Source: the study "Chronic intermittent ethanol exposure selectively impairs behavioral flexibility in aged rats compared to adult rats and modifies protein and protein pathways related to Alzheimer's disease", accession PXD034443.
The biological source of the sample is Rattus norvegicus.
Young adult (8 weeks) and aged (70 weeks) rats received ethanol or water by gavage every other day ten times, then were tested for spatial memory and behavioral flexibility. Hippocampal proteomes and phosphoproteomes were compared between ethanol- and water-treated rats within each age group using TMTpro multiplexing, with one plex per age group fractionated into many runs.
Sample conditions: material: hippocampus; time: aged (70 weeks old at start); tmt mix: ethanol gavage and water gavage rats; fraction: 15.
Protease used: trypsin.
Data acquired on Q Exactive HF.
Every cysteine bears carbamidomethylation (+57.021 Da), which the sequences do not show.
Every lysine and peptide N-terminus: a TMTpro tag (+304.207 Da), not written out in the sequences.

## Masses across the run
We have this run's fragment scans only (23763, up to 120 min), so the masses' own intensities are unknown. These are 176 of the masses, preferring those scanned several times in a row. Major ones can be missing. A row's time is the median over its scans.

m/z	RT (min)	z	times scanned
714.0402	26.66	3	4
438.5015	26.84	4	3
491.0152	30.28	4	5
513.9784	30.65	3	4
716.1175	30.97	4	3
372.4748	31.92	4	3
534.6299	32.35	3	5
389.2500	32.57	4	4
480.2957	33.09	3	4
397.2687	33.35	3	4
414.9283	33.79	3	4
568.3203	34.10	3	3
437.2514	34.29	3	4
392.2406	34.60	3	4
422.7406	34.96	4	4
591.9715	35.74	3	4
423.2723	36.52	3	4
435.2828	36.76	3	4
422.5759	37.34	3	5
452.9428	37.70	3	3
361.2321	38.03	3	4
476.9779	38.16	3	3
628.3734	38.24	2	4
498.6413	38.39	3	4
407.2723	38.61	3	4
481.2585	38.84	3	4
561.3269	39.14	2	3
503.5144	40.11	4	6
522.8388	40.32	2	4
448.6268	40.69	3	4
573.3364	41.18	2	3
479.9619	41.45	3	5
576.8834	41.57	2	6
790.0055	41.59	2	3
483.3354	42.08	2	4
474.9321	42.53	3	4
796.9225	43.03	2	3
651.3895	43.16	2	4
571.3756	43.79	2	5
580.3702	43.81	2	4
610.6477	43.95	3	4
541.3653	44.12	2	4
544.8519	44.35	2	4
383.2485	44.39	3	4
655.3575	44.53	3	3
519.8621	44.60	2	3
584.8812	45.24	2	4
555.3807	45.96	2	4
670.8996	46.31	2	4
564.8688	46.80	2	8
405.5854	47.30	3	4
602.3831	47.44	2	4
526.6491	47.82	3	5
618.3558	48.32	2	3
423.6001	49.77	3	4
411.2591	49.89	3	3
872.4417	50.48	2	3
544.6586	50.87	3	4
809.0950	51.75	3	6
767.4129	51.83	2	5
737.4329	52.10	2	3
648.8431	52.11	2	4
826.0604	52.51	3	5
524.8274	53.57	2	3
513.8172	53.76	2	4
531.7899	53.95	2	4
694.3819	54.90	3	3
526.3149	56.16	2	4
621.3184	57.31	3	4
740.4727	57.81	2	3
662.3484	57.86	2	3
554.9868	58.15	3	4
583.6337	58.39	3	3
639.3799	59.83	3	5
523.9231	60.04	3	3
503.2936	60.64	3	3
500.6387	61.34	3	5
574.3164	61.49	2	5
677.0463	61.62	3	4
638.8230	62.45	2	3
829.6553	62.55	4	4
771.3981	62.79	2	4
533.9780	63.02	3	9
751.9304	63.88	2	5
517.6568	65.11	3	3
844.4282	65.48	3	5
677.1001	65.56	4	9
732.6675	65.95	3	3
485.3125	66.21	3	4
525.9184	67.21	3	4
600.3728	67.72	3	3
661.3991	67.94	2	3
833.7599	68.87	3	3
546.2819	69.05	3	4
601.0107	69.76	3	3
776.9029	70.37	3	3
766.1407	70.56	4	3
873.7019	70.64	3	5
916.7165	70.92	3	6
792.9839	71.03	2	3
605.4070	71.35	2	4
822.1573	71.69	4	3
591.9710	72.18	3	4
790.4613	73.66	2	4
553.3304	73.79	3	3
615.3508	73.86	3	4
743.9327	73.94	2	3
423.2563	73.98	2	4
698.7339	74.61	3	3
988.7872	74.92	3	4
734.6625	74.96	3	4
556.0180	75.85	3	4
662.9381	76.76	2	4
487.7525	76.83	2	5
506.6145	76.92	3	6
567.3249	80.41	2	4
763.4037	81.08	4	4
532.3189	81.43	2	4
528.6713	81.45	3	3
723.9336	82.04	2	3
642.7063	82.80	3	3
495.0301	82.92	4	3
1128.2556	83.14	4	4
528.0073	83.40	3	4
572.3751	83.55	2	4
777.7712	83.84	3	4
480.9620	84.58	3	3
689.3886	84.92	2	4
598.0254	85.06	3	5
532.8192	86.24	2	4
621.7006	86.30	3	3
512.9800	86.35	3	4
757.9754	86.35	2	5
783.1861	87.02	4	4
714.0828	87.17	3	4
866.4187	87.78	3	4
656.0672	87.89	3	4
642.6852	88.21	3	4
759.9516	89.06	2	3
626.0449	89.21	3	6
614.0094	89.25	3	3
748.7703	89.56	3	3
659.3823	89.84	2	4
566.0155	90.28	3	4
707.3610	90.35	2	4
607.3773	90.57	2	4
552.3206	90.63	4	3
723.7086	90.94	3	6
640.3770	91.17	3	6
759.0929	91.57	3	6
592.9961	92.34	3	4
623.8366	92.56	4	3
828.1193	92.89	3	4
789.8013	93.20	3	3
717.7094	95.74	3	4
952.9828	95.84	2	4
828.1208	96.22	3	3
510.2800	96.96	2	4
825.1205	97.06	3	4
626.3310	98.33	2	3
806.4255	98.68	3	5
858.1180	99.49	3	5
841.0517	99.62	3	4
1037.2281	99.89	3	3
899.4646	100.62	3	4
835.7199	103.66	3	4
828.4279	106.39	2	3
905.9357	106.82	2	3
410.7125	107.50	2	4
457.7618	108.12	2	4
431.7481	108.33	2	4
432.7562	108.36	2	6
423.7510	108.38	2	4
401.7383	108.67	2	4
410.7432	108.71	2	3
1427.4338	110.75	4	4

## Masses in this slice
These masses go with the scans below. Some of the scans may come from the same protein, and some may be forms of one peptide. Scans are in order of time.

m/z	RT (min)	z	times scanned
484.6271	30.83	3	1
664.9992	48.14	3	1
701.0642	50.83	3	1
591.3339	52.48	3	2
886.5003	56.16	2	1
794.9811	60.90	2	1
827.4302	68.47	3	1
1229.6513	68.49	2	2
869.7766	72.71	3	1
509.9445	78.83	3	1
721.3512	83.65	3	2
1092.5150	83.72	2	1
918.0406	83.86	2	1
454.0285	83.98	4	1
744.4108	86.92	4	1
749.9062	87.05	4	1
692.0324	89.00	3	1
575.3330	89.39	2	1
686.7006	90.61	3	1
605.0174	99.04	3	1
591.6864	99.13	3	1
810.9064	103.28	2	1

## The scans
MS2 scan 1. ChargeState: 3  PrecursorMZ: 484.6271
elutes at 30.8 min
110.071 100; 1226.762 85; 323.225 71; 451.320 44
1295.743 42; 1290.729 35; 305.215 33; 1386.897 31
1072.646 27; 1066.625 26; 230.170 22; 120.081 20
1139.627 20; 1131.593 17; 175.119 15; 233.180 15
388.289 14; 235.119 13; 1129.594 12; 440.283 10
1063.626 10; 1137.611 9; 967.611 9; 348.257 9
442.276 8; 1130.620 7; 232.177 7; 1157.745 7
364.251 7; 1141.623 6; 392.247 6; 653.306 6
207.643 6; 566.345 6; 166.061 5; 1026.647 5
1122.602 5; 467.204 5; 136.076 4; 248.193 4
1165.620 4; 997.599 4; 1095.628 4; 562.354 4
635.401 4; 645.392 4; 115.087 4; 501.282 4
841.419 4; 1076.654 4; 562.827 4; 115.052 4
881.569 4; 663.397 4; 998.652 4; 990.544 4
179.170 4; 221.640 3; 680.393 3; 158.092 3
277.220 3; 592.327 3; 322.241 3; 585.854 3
Assigned peaks: -
Best match: unknown

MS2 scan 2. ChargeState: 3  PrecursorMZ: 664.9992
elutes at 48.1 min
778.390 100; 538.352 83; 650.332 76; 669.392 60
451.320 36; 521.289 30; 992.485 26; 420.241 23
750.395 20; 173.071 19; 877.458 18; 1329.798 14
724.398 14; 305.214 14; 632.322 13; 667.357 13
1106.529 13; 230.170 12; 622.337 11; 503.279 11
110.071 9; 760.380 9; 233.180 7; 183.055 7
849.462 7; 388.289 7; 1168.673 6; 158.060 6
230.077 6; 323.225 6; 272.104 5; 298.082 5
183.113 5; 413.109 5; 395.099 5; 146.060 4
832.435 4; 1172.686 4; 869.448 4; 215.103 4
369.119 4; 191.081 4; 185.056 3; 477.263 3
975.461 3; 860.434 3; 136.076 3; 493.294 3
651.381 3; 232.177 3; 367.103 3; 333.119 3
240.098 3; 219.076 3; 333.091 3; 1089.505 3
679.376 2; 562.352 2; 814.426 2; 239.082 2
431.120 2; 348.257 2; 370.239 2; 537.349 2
Assigned peaks:
- y1, 451.320
- y2, 538.352
- y3, 669.392
- b1, 420.241
- b2, 521.289
- b3, 650.332
- b4, 778.390
- b5, 877.458
- b6, 992.485
- b7, 1106.529
- y3-18, 651.381
- y4-18, 869.448
- b2-18, 503.279
- b3-18, 632.322
- b4-18, 760.380
- b5-17, 860.434
- b6-17, 975.461
- b7-17, 1089.505
- a2, 493.294
- a3, 622.337
- a4, 750.395
- a5, 849.462
- VD internal, 215.103
- DN internal, 230.077
- NW(+31.99) internal, 333.119
- whole tag, 305.214
Best match: DTEQVDNW(+31.99)MSK (90%)
Protein: Spectrin alpha chain, non-erythrocytic 1 (Sptan1, P16086)

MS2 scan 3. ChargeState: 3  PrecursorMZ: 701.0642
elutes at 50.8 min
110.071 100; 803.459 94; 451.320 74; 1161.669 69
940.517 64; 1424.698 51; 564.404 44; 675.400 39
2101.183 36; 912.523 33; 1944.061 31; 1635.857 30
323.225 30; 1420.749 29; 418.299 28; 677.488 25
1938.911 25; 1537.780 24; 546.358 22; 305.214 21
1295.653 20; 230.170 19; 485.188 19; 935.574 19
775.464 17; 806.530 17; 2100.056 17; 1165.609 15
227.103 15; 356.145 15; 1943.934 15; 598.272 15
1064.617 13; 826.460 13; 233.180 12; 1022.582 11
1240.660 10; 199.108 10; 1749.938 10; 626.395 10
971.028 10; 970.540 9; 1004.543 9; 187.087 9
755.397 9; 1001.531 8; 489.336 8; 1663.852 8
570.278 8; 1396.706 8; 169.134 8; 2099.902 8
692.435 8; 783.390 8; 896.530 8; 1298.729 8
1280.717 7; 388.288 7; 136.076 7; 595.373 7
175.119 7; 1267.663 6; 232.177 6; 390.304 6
Assigned peaks:
- y1, 451.320
- y2, 564.404
- y3, 677.488
- y4, 806.530
- y5, 935.574
- y6, 1064.617
- y7, 1161.669
- y8, 1298.729
- b1, 418.299
- b2, 546.358
- b3, 675.400
- b4, 803.459
- b5, 940.517
- b8, 1295.653
- b9, 1424.698
- b10, 1537.780
- y8-18, 1280.717
- a1, 390.304
- a4, 775.464
- a5, 912.523
- a8, 1267.663
- a9, 1396.706
- precursor, 2101.183
- PE-28 internal, 199.108
- PE internal, 227.103
- PEE internal, 356.145
- PEEE internal, 485.188
- PEEEL internal, 598.272
- immonium H, 110.071
- whole tag, 305.214
Best match: IQEQHPEEELIK (99%)
Protein: Spectrin alpha chain, non-erythrocytic 1 (Sptan1, P16086)

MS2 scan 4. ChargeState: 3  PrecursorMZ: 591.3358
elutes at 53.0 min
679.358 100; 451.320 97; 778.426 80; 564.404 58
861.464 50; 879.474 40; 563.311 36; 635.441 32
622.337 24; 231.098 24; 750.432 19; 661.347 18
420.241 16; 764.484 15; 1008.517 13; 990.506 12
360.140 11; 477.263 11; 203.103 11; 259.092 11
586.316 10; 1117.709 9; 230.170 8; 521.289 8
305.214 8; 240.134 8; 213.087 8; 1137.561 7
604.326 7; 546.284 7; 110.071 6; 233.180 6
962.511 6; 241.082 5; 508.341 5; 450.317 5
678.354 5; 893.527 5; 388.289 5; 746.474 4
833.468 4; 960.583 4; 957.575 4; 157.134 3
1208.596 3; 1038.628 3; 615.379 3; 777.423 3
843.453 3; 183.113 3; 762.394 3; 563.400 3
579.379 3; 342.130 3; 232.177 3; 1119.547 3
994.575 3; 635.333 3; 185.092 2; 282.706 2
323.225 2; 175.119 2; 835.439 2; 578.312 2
Assigned peaks:
- y1, 451.320
- y2, 564.404
- y2^2, 282.706
- y3, 635.441
- y4, 764.484
- y5, 893.527
- y6, 994.575
- b1, 420.241
- b2, 521.289
- b3, 622.337
- b4, 679.358
- b5, 778.426
- b6, 879.474
- b7, 1008.517
- b8, 1137.561
- b9, 1208.596
- y4-18, 746.474
- b3-18, 604.326
- b4-18, 661.347
- b6-18, 861.464
- b7-18, 990.506
- b8-18, 1119.547
- a5, 750.432
- TT-18 internal, 185.092
- TT internal, 203.103
- TE-18 internal, 213.087
- TE internal, 231.098
- EE-18 internal, 241.082
- EE internal, 259.092
- TEE-18 internal, 342.130
- TEE internal, 360.140
- whole tag, 305.214
Best match: N(+0.98)TTGVTEEALK (99%)
Protein: Spectrin alpha chain, non-erythrocytic 1 (Sptan1, P16086)

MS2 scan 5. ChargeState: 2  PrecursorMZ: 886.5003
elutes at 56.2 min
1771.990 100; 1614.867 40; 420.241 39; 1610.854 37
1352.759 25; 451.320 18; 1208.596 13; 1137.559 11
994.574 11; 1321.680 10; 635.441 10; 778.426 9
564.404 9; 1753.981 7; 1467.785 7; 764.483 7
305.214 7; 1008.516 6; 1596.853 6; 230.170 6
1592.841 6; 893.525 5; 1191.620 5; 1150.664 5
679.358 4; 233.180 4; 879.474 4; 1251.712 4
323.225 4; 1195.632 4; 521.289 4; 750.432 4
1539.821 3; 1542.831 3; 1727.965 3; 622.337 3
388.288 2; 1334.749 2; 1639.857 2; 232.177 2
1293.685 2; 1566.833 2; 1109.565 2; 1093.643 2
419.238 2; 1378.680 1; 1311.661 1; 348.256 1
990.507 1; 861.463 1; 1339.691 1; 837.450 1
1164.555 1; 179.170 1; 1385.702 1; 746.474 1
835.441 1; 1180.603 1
The same neutral mass as scan 4, at another charge, but 3 min later. The peaks in common include that scan's b8, b9, y1, y2, y3, y4, y5 and y6.
Assigned peaks:
- y1, 451.320
- y2, 564.404
- y3, 635.441
- y4, 764.483
- y5, 893.525
- y6, 994.574
- y7, 1093.643
- y8, 1150.664
- y9, 1251.712
- y10, 1352.759
- b1, 420.241
- b2, 521.289
- b3, 622.337
- b4, 679.358
- b5, 778.426
- b6, 879.474
- b7, 1008.516
- b8, 1137.559
- b9, 1208.596
- b10, 1321.680
- y4-18, 746.474
- y10-18, 1334.749
- b6-18, 861.463
- b7-18, 990.507
- a5, 750.432
- a8, 1109.565
- a9, 1180.603
- a10, 1293.685
- precursor, 1771.990
- whole tag, 305.214
Best match: N(+0.98)TTGVTEEALK (99%)
Protein: Spectrin alpha chain, non-erythrocytic 1 (Sptan1, P16086)

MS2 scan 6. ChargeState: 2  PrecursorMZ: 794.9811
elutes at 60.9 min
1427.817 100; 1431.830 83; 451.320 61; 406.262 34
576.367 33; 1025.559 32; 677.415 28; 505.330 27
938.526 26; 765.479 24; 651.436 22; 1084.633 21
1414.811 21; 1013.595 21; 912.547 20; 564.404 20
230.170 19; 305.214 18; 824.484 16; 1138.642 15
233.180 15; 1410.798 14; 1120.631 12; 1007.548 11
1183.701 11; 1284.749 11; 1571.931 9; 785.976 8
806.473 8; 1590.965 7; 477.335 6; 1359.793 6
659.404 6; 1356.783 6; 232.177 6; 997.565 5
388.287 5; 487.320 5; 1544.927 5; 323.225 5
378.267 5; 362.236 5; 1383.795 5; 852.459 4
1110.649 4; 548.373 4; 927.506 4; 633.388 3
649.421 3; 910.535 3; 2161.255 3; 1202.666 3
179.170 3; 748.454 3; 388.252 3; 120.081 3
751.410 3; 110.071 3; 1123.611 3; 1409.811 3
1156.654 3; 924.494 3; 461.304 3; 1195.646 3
Assigned peaks:
- y1, 451.320
- y2, 564.404
- y3, 651.436
- y4, 765.479
- y5, 912.547
- y6, 1013.595
- y7, 1084.633
- y8, 1183.701
- b1, 406.262
- b2, 505.330
- b3, 576.367
- b4, 677.415
- b5, 824.484
- b6, 938.526
- b7, 1025.559
- b8, 1138.642
- y4-17, 748.454
- b2-18, 487.320
- b4-18, 659.404
- b5-18, 806.473
- b7-18, 1007.548
- b8-18, 1120.631
- a1, 378.267
- a2, 477.335
- a3, 548.373
- a4, 649.421
- a6, 910.535
- a7, 997.565
- a8, 1110.649
- precursor-18^2, 785.976
- immonium F, 120.081
- whole tag, 305.214
Best match: TVATFNSIK (99%)
Protein: Spectrin alpha chain, non-erythrocytic 1 (Sptan1, P16086)

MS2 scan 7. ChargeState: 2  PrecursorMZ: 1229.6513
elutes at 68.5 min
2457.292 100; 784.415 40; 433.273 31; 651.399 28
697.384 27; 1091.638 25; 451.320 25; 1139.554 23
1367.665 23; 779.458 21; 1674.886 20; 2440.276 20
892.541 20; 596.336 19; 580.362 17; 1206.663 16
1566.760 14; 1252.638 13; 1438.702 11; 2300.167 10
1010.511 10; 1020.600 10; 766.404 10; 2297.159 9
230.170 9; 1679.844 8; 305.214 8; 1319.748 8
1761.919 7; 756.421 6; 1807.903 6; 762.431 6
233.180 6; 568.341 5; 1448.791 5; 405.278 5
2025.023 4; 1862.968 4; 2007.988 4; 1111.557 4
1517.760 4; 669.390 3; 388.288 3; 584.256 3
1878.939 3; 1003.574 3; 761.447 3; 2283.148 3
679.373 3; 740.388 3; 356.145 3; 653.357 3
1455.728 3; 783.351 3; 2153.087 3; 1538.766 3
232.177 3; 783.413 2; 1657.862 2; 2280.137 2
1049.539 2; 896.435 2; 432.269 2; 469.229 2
Assigned peaks:
- y1, 451.320
- y2, 580.362
- y3, 651.399
- y4, 779.458
- y5, 892.541
- y6, 1020.600
- y7, 1091.638
- y8, 1206.663
- y9, 1319.748
- y10, 1448.791
- y12, 1674.886
- y13, 1761.919
- y14, 1862.968
- b1, 433.273
- b2, 596.336
- b3, 697.384
- b4, 784.415
- b6, 1010.511
- b7, 1139.554
- b8, 1252.638
- b9, 1367.665
- b10, 1438.702
- b11, 1566.760
- b12, 1679.844
- b13, 1807.903
- b14, 1878.939
- b15, 2007.988
- y4-18, 761.447
- y4-17, 762.431
- y6-17, 1003.574
- y12-17, 1657.862
- b3-18, 679.373
- b4-18, 766.404
- a1, 405.278
- a2, 568.341
- a3, 669.390
- a4, 756.421
- a7, 1111.557
- a11, 1538.766
- PEE internal, 356.145
- PEEI internal, 469.229
- PEEID internal, 584.256
- whole tag, 305.214
Best match: QYTSPEEIDAQLQAEK (99%)
Protein: 28 kDa heat- and acid-stable phosphoprotein (Pdap1, Q62785)

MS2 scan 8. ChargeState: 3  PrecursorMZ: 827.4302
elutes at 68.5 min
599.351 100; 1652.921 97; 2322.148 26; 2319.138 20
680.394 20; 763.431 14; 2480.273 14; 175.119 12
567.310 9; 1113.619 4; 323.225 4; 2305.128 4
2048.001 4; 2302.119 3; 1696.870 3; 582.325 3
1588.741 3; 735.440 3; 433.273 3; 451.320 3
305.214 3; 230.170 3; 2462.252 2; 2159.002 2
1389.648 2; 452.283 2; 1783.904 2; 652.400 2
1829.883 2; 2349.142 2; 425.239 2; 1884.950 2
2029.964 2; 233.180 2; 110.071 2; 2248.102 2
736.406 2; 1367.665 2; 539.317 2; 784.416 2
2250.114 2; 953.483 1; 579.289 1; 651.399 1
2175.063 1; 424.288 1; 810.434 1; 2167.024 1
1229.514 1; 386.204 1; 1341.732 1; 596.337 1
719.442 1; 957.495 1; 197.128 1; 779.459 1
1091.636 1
Assigned peaks:
- y1, 451.320
- y3, 651.399
- y4, 779.459
- y7, 1091.636
- y9, 1341.732
- y12, 1696.870
- y13, 1783.904
- y14, 1884.950
- y15, 2048.001
- b1, 433.273
- b2, 596.337
- b4, 784.416
- b9, 1389.648
- b11, 1588.741
- b13, 1829.883
- b15, 2029.964
- precursor, 2480.273
- whole tag, 305.214
Best match: QYTSPEEIDAQLQAEK plus a sodium ion in place of a proton (+21.982 Da), site not determined (40%)
Protein: 28 kDa heat- and acid-stable phosphoprotein (Pdap1, Q62785), if the peptide is right

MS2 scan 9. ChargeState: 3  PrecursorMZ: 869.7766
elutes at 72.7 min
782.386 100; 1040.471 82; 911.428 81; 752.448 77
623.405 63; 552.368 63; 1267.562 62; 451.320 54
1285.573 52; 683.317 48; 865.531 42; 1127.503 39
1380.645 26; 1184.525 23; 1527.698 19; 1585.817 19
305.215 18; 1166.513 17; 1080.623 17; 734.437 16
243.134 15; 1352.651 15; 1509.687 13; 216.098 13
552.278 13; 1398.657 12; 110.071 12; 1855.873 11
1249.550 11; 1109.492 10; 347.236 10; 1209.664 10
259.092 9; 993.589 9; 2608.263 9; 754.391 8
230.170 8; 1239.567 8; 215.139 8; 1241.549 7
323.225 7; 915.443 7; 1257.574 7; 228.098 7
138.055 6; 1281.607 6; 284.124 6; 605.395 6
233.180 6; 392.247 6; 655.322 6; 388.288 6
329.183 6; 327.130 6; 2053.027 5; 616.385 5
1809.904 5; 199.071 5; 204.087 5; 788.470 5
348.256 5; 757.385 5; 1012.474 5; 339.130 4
Assigned peaks:
- y1, 451.320
- y2, 552.368
- y3, 623.405
- y4, 752.448
- y5, 865.531
- y6, 993.589
- y7, 1080.623
- y8, 1209.664
- b1, 392.247
- b2, 552.278
- b3, 683.317
- b4, 782.386
- b5, 911.428
- b6, 1040.471
- b7, 1127.503
- b8, 1184.525
- b9, 1285.573
- b10, 1398.657
- b11, 1527.698
- b14, 1855.873
- y3-18, 605.395
- y4-18, 734.437
- b7-18, 1109.492
- b8-18, 1166.513
- b9-18, 1267.562
- b10-18, 1380.645
- b11-18, 1509.687
- a3, 655.322
- a4, 754.391
- a6, 1012.474
- a9, 1257.574
- TL internal, 215.139
- SQ internal, 216.098
- LE internal, 243.134
- EE internal, 259.092
- SQL internal, 329.183
- whole tag, 305.215
Best match: SCMVEESGTLESQLEATK (99%)
Protein: Spectrin alpha chain, non-erythrocytic 1 (Sptan1, P16086)

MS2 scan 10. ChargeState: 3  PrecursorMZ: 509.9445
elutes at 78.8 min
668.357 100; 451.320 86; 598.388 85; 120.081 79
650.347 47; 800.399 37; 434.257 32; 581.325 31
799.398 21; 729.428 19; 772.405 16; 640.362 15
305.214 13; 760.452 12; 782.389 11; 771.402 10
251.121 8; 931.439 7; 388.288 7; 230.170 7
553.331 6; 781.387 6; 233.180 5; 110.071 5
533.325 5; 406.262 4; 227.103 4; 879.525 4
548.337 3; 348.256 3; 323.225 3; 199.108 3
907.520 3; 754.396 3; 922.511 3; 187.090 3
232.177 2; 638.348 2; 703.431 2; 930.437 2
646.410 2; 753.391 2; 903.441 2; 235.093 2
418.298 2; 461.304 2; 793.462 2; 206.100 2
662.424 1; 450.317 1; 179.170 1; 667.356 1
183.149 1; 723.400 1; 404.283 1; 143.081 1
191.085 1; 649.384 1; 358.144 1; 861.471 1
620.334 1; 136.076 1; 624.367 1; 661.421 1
Assigned peaks:
- y1, 451.320
- y2, 598.388
- y3, 729.428
- b1, 434.257
- b2, 581.325
- b3, 668.357
- b4, 799.398
- b5, 930.437
- b3-18, 650.347
- b4-18, 781.387
- a1, 406.262
- a2, 553.331
- a3, 640.362
- a4, 771.402
- immonium F, 120.081
- whole tag, 305.214
Best match: EFSMMFK (99%)
Protein: Spectrin alpha chain, non-erythrocytic 1 (Sptan1, P16086)

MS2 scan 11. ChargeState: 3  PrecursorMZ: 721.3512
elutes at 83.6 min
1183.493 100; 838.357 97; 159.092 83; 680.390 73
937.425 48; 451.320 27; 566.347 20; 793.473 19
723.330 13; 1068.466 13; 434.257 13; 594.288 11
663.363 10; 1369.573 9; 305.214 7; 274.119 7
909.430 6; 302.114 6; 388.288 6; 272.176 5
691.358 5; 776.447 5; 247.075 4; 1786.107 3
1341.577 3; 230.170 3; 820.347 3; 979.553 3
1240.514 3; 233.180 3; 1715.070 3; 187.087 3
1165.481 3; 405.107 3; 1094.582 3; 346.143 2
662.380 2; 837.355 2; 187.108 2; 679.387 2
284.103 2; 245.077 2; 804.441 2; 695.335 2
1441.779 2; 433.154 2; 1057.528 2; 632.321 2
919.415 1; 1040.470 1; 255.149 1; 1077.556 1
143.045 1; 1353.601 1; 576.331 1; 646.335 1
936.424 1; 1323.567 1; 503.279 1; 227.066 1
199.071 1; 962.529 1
Assigned peaks:
- y1, 451.320
- y2, 566.347
- y3, 680.390
- y4, 793.473
- y5, 979.553
- y6, 1094.582
- b1, 434.257
- b2, 594.288
- b3, 723.330
- b4, 838.357
- b5, 937.425
- b6, 1068.466
- b7, 1183.493
- b8, 1369.573
- y3-18, 662.380
- y3-17, 663.363
- y4-17, 776.447
- y5-17, 962.529
- y6-17, 1077.556
- b4-18, 820.347
- b5-18, 919.415
- b7-18, 1165.481
- a3, 695.335
- a5, 909.430
- a6, 1040.470
- a8, 1341.577
- ED-18 internal, 227.066
- ED internal, 245.077
- MD internal, 247.075
- DW-28 internal, 274.119
- DW internal, 302.114
- DVM internal, 346.143
- CED internal, 405.107
- MDW internal, 433.154
- immonium W, 159.092
- whole tag, 305.214
Best match: ECEDVMDWINDK (99%)
Protein: Spectrin alpha chain, non-erythrocytic 1 (Sptan1, P16086)

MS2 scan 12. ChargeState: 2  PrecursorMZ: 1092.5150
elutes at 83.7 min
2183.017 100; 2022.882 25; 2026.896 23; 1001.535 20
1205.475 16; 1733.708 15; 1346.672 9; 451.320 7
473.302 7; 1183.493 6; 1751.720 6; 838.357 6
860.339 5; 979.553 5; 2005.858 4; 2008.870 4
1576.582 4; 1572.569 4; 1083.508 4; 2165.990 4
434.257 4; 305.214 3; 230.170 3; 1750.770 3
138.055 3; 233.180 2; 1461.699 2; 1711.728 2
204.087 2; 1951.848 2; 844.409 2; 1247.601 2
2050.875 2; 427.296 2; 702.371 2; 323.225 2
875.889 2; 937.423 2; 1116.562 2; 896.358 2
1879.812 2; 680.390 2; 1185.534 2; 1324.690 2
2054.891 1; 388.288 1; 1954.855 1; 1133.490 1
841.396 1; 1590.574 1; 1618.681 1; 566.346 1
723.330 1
Relative to scan 11, the neutral mass is about 21.98 Da heavier. Shared peaks include that scan's b1, b3, b4, b5, y1, y2, y3 and y5. Moved by the same mass: that scan's b7 to 1205.475, y6 to 1116.562.
Assigned peaks:
- y1, 451.320
- y2, 566.346
- y3, 680.390
- y5, 979.553
- y6, 1116.562
- y7, 1247.601
- y8, 1346.672
- y9, 1461.699
- y11, 1750.770
- y11^2, 875.889
- b1, 434.257
- b3, 723.330
- b4, 838.357
- b5, 937.423
- b7, 1205.475
- b10, 1618.681
- b11, 1733.708
- precursor-18^2, 1083.508
- whole tag, 305.214
Best match: ECEDVMDWINDK plus a sodium ion in place of a proton (+21.982 Da), site not determined (90%)
Protein: Spectrin alpha chain, non-erythrocytic 1 (Sptan1, P16086)

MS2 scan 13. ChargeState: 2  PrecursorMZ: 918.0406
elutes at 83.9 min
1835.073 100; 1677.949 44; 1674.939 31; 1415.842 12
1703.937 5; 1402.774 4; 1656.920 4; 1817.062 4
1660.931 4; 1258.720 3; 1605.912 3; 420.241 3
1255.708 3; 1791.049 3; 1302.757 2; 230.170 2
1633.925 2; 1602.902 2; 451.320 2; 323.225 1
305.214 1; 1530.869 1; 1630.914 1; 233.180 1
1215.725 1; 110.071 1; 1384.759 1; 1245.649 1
Assigned peaks: -
Best match: none found

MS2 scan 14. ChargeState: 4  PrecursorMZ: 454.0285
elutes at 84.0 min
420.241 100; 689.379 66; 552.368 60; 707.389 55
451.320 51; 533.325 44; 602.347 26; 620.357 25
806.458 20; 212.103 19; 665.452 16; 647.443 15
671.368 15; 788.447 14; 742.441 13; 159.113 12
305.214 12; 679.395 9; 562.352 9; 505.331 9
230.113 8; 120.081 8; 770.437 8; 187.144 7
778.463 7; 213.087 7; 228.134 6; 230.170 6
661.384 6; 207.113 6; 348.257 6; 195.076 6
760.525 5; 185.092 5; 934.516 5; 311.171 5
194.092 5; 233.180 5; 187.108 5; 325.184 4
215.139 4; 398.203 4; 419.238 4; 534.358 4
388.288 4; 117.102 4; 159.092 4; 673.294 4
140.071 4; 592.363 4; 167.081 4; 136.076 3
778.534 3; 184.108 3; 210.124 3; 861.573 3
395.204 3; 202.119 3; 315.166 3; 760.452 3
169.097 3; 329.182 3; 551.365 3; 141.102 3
Assigned peaks:
- y1, 451.320
- y2, 552.368
- y3, 665.452
- y4, 778.534
- b1, 420.241
- b2, 533.325
- b3, 620.357
- b4, 707.389
- b5, 806.458
- b6, 934.516
- y2-18, 534.358
- y3-18, 647.443
- y4-18, 760.525
- y5-18, 861.573
- b3-18, 602.347
- b4-18, 689.379
- b5-18, 788.447
- a2, 505.331
- a3, 592.363
- a4, 679.395
- a5, 778.463
- SV-28 internal, 159.113
- SV-18 internal, 169.097
- SV internal, 187.108
- TL-28 internal, 187.144
- QT-28 internal, 202.119
- QT-18 internal, 212.103
- TL internal, 215.139
- VQ internal, 228.134
- QT internal, 230.113
- VQT-18 internal, 311.171
- SVQ internal, 315.166
- VQT internal, 329.182
- whole tag, 305.214
Best match: DLSSVQTLLTK (99%)
Protein: Spectrin alpha chain, non-erythrocytic 1 (Sptan1, P16086)

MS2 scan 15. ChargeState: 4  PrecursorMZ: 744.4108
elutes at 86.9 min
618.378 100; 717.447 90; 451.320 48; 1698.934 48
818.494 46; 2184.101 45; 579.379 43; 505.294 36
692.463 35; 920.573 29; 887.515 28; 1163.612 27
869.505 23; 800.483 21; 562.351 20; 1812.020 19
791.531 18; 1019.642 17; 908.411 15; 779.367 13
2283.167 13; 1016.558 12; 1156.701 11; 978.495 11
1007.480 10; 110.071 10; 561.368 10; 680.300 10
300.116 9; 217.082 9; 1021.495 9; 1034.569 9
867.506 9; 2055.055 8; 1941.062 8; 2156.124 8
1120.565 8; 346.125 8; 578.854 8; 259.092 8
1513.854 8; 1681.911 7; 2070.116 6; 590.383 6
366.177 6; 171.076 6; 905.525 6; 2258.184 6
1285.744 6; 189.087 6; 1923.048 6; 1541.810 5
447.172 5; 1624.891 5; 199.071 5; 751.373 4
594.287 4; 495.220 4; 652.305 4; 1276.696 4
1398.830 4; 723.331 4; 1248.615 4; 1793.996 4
Assigned peaks:
- y1, 451.320
- y2, 579.379
- y3, 692.463
- y4, 791.531
- y5, 920.573
- y6, 1019.642
- y7, 1156.701
- y7^2, 578.854
- y8, 1285.744
- y9, 1398.830
- y10, 1513.854
- y12, 1698.934
- y13, 1812.020
- y14, 1941.062
- y15, 2070.116
- y17, 2258.184
- b2, 505.294
- b3, 618.378
- b4, 717.447
- b5, 818.494
- b6, 905.525
- b7, 1034.569
- b8, 1163.612
- b9, 1276.696
- b15^2, 978.495
- b16, 2055.055
- b17, 2184.101
- b18, 2283.167
- y2-18, 561.368
- y2-17, 562.351
- y11-17, 1624.891
- y12-17, 1681.911
- y13-18, 1793.996
- y14-18, 1923.048
- b5-18, 800.483
- b6-18, 887.515
- b7-18, 1016.558
- a3, 590.383
- TS-18 internal, 171.076
- TS internal, 189.087
- SE-18 internal, 199.071
- SE internal, 217.082
- EE internal, 259.092
- SEE internal, 346.125
- EHV internal, 366.177
- TSEE internal, 447.172
- DLEH internal, 495.220
- immonium H, 110.071
Best match: EAIVTSEELGQDLEHVEVLQK (99%)
Protein: Spectrin alpha chain, non-erythrocytic 1 (Sptan1, P16086)

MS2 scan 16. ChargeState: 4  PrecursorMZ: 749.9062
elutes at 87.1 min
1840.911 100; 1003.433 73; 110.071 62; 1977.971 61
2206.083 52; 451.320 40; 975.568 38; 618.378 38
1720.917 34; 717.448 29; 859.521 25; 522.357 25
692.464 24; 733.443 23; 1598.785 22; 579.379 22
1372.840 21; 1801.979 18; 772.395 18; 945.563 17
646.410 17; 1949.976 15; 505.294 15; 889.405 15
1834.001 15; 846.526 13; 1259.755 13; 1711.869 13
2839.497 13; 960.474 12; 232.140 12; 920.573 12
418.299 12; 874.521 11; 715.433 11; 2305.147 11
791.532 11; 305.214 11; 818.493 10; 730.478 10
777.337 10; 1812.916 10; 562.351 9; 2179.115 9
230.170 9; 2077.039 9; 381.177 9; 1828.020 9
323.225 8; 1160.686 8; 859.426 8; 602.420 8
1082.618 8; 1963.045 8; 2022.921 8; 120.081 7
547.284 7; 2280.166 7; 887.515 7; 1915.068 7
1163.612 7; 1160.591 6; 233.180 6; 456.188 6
Compared with scan 15, the neutral mass is about 21.98 Da heavier. Shared peaks include scan 15's b4, b5, b8, y1, y2, y3, y4 and y5. Moved by the same mass: that scan's b16 to 2077.039, b17 to 2206.083, b18 to 2305.147, y12 to 1720.917, y13 to 1834.001.
Assigned peaks:
- y1, 451.320
- y2, 579.379
- y3, 692.464
- y4, 791.532
- y5, 920.573
- y12, 1720.917
- y13, 1834.001
- y14, 1963.045
- y16, 2179.115
- y17, 2280.166
- b2, 505.294
- b3, 618.378
- b4, 717.448
- b5, 818.493
- b8, 1163.612
- b12, 1598.785
- b13, 1711.869
- b14, 1840.911
- b15, 1977.971
- b16, 2077.039
- b17, 2206.083
- b18, 2305.147
- y2-17, 562.351
- b6-18, 887.515
- a14, 1812.916
- a15, 1949.976
- immonium H, 110.071
- whole tag, 305.214
Best match: EAIVTSEELGQDLEHVEVLQK with a sodium ion in place of a proton (+21.982 Da) (unlocalised) (90%)
Protein: Spectrin alpha chain, non-erythrocytic 1 (Sptan1, P16086)

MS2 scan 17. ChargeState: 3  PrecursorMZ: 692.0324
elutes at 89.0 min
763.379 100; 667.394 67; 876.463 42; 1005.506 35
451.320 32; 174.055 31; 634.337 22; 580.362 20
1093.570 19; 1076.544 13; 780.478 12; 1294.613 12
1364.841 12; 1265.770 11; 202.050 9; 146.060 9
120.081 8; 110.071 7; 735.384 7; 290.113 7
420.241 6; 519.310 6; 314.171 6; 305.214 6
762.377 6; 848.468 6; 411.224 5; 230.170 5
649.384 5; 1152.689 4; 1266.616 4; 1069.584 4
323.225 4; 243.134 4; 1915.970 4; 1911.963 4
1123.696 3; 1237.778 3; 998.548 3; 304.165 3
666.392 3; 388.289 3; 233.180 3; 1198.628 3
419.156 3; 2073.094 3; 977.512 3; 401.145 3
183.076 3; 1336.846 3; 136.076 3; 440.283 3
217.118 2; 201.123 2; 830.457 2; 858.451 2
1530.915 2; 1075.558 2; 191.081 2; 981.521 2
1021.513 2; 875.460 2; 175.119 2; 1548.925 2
Assigned peaks:
- y1, 451.320
- y2, 580.362
- y3, 667.394
- y4, 780.478
- y5, 998.548
- y6, 1069.584
- y7, 1198.628
- b1, 420.241
- b2, 519.310
- b3, 634.337
- b4, 763.379
- b5, 876.463
- b6, 1005.506
- b7, 1076.544
- b8, 1294.613
- y3-18, 649.384
- y5-17, 981.521
- b5-18, 858.451
- a4, 735.384
- a5, 848.468
- a6, 977.512
- a8, 1266.616
- IS internal, 201.123
- EI internal, 243.134
- AW(+31.99) internal, 290.113
- IEA internal, 314.171
- EAW(+31.99)-18 internal, 401.145
- EAW(+31.99) internal, 419.156
- whole tag, 305.214
Best match: DVDEIEAW(+31.99)ISEK (90%)
Protein: Spectrin alpha chain, non-erythrocytic 1 (Sptan1, P16086)

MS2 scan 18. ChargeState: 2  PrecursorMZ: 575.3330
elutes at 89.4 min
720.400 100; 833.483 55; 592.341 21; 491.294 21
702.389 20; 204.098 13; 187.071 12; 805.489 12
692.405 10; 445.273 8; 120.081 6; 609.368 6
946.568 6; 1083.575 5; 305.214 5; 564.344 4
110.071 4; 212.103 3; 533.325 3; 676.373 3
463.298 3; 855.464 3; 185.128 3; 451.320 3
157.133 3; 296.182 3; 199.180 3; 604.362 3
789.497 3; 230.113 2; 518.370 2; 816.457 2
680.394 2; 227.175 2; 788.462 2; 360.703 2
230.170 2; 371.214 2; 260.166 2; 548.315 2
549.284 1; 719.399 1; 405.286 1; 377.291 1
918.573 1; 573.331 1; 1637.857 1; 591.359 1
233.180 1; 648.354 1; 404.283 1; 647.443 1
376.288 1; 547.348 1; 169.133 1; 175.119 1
Assigned peaks:
- y2, 204.098
- b1, 491.294
- b2, 592.341
- b3, 720.400
- b4, 833.483
- b5, 946.568
- y2-17, 187.071
- b3-18, 702.389
- b4-17, 816.457
- a1, 463.298
- a2, 564.344
- a3, 692.405
- a4, 805.489
- a5, 918.573
- LA-28 internal, 157.133
- LA internal, 185.128
- LL-28 internal, 199.180
- TQ-18 internal, 212.103
- LL internal, 227.175
- TQ internal, 230.113
- whole tag, 305.214
Best match: WTQLLAN (95%)
Protein: Spectrin alpha chain, non-erythrocytic 1 (Sptan1, P16086)

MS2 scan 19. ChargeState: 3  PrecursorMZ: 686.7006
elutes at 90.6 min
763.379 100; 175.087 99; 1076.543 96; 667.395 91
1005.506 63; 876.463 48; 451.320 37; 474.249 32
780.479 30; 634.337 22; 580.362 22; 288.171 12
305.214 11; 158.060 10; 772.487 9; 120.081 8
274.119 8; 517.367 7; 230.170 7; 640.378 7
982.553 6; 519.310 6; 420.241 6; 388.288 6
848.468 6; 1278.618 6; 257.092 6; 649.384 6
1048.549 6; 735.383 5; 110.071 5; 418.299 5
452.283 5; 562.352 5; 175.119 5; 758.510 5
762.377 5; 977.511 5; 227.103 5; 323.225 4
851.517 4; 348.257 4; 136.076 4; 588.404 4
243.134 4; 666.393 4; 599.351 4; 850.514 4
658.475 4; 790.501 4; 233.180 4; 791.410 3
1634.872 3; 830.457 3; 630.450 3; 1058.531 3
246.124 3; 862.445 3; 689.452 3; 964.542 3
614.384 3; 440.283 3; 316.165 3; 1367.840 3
Compared with scan 17, the neutral mass is about 16.00 Da lighter. The peaks in common include that scan's b4, b5, b6, b7, y1, y2, y3 and y4. Moved by the same mass: that scan's b8 to 1278.618, y5 to 982.553.
Assigned peaks:
- y1, 451.320
- y2, 580.362
- y3, 667.395
- y4, 780.479
- y5, 982.553
- b1, 420.241
- b2, 519.310
- b3, 634.337
- b4, 763.379
- b5, 876.463
- b6, 1005.506
- b7, 1076.543
- b8, 1278.618
- y2-18, 562.352
- y3-18, 649.384
- y5-18, 964.542
- b7-18, 1058.531
- a4, 735.383
- a5, 848.468
- a6, 977.511
- a7, 1048.549
- EI internal, 243.134
- AW(+15.99)-28 internal, 246.124
- AW(+15.99) internal, 274.119
- W(+15.99)I-28 internal, 288.171
- W(+15.99)I internal, 316.165
- whole tag, 305.214
Best match: DVDEIEAW(+15.99)ISEK (90%)
Protein: Spectrin alpha chain, non-erythrocytic 1 (Sptan1, P16086)

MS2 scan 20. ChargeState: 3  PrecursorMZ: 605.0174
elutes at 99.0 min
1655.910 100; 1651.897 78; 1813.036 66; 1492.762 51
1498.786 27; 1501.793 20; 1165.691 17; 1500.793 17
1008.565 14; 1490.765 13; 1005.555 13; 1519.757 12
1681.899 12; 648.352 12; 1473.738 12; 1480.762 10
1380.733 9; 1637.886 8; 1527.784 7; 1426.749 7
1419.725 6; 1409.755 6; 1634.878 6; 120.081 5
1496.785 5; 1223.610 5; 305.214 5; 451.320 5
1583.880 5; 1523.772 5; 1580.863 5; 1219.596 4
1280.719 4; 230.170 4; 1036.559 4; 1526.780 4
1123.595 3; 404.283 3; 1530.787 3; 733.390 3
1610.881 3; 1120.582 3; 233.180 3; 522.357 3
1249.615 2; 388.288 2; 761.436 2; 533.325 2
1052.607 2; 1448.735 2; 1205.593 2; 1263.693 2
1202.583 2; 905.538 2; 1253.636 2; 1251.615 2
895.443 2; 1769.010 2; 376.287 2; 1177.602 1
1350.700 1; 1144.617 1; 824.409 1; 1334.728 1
Assigned peaks: -
Best match: no reliable match

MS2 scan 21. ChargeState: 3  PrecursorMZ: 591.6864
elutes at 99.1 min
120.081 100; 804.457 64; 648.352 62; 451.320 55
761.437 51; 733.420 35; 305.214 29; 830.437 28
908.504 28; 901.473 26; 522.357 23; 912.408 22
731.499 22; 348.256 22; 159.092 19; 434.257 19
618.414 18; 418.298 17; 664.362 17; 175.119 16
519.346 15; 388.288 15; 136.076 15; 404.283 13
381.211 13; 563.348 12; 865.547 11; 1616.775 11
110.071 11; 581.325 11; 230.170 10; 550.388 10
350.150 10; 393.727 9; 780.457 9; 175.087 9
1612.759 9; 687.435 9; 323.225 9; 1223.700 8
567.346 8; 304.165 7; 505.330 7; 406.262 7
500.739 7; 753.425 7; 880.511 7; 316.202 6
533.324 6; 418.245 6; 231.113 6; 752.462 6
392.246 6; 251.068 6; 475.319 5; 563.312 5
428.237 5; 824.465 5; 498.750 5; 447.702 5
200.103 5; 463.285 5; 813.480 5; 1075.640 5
Assigned peaks:
- y1, 451.320
- y2, 522.357
- y4, 752.462
- y5, 865.547
- y7^2, 563.348
- b1, 404.283
- b2, 533.324
- b3, 648.352
- b4, 761.437
- b5, 908.504
- y8-17, 1223.700
- a2, 505.330
- a5, 880.511
- immonium F, 120.081
- whole tag, 305.214
Best match: VEDLFLT(-18.01)FAK (85%)
Protein: Spectrin alpha chain, non-erythrocytic 1 (Sptan1, P16086)

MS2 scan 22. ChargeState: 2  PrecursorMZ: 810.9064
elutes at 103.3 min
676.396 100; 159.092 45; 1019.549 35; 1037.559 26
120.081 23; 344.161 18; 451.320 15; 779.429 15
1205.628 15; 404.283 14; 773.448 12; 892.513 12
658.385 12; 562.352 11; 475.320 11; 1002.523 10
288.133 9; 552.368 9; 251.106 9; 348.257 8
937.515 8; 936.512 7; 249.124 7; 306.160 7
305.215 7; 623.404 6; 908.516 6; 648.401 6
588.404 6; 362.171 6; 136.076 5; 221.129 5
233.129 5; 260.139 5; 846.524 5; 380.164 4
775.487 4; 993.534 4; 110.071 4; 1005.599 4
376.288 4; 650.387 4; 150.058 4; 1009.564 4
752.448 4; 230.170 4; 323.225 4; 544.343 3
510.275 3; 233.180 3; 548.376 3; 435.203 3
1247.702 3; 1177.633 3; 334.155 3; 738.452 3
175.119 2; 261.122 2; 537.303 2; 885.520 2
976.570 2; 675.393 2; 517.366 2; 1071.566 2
Assigned peaks:
- y1, 150.058
- y2, 251.106
- b1, 404.283
- b2, 475.320
- b3, 562.352
- b4, 676.396
- b5, 773.448
- b6, 936.512
- b7, 1037.559
- y3-18, 380.164
- b3-18, 544.343
- b4-18, 658.385
- b7-18, 1019.549
- b8-18, 1205.628
- a1, 376.288
- a4, 648.401
- a6, 908.516
- a7, 1009.564
- FT-28 internal, 221.129
- PY-28 internal, 233.129
- FT internal, 249.124
- TW-28 internal, 260.139
- PY internal, 261.122
- TW internal, 288.133
- WF-28 internal, 306.160
- WF internal, 334.155
- PYT-18 internal, 344.161
- PYT internal, 362.171
- TWF internal, 435.203
- immonium F, 120.081
- immonium Y, 136.076
- immonium W, 159.092
- whole tag, 305.215
- b6 M+1, 937.515
Best match: VASNPYTWFTM (99%)
Protein: Spectrin alpha chain, non-erythrocytic 1 (Sptan1, P16086)

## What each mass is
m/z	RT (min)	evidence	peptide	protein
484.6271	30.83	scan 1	unlabelled	-
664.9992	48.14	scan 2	DTEQVDNW(+31.99)MSK	Sptan1
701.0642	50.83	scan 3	IQEQHPEEELIK	Sptan1
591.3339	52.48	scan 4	N(+0.98)TTGVTEEALK	Sptan1
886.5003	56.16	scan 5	N(+0.98)TTGVTEEALK	Sptan1
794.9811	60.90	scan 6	TVATFNSIK	Sptan1
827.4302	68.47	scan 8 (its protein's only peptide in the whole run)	QYTSPEEIDAQLQAEK + a sodium ion in place of a proton (+21.982 Da) (site open) (only a guess)	Pdap1, if the peptide is right (rests on one peptide)
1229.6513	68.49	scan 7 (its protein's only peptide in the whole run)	QYTSPEEIDAQLQAEK	Pdap1 (rests on one peptide)
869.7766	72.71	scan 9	SCMVEESGTLESQLEATK	Sptan1
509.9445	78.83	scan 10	EFSMMFK	Sptan1
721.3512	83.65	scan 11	ECEDVMDWINDK	Sptan1
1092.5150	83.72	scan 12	ECEDVMDWINDK, carrying a sodium ion in place of a proton (+21.982 Da) at an undetermined site	Sptan1
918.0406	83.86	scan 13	unlabelled	-
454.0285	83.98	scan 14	DLSSVQTLLTK	Sptan1
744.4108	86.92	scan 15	EAIVTSEELGQDLEHVEVLQK	Sptan1
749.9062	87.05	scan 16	EAIVTSEELGQDLEHVEVLQK with a sodium ion in place of a proton (+21.982 Da) (unlocalised)	Sptan1
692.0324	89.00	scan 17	DVDEIEAW(+31.99)ISEK	Sptan1
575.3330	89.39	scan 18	WTQLLAN	Sptan1
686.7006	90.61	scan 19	DVDEIEAW(+15.99)ISEK	Sptan1
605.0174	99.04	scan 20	unlabelled	-
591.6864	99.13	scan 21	VEDLFLT(-18.01)FAK	Sptan1
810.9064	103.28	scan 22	VASNPYTWFTM	Sptan1

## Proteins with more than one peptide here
- Scans 2, 3, 4, 5, 6, 9, 10, 11, 12, 14, 15, 16, 17, 18, 19, 21 and 22: 13 peptides of Spectrin alpha chain, non-erythrocytic 1 (Sptan1, P16086). These scans cover residues 157-189, 216-227, 475-485, 1201-1209, 1559-1570, 2007-2017, 2065-2071, 2089-2098, 2162-2172, 2232-2249 and 2316-2333 of its 2472 residues.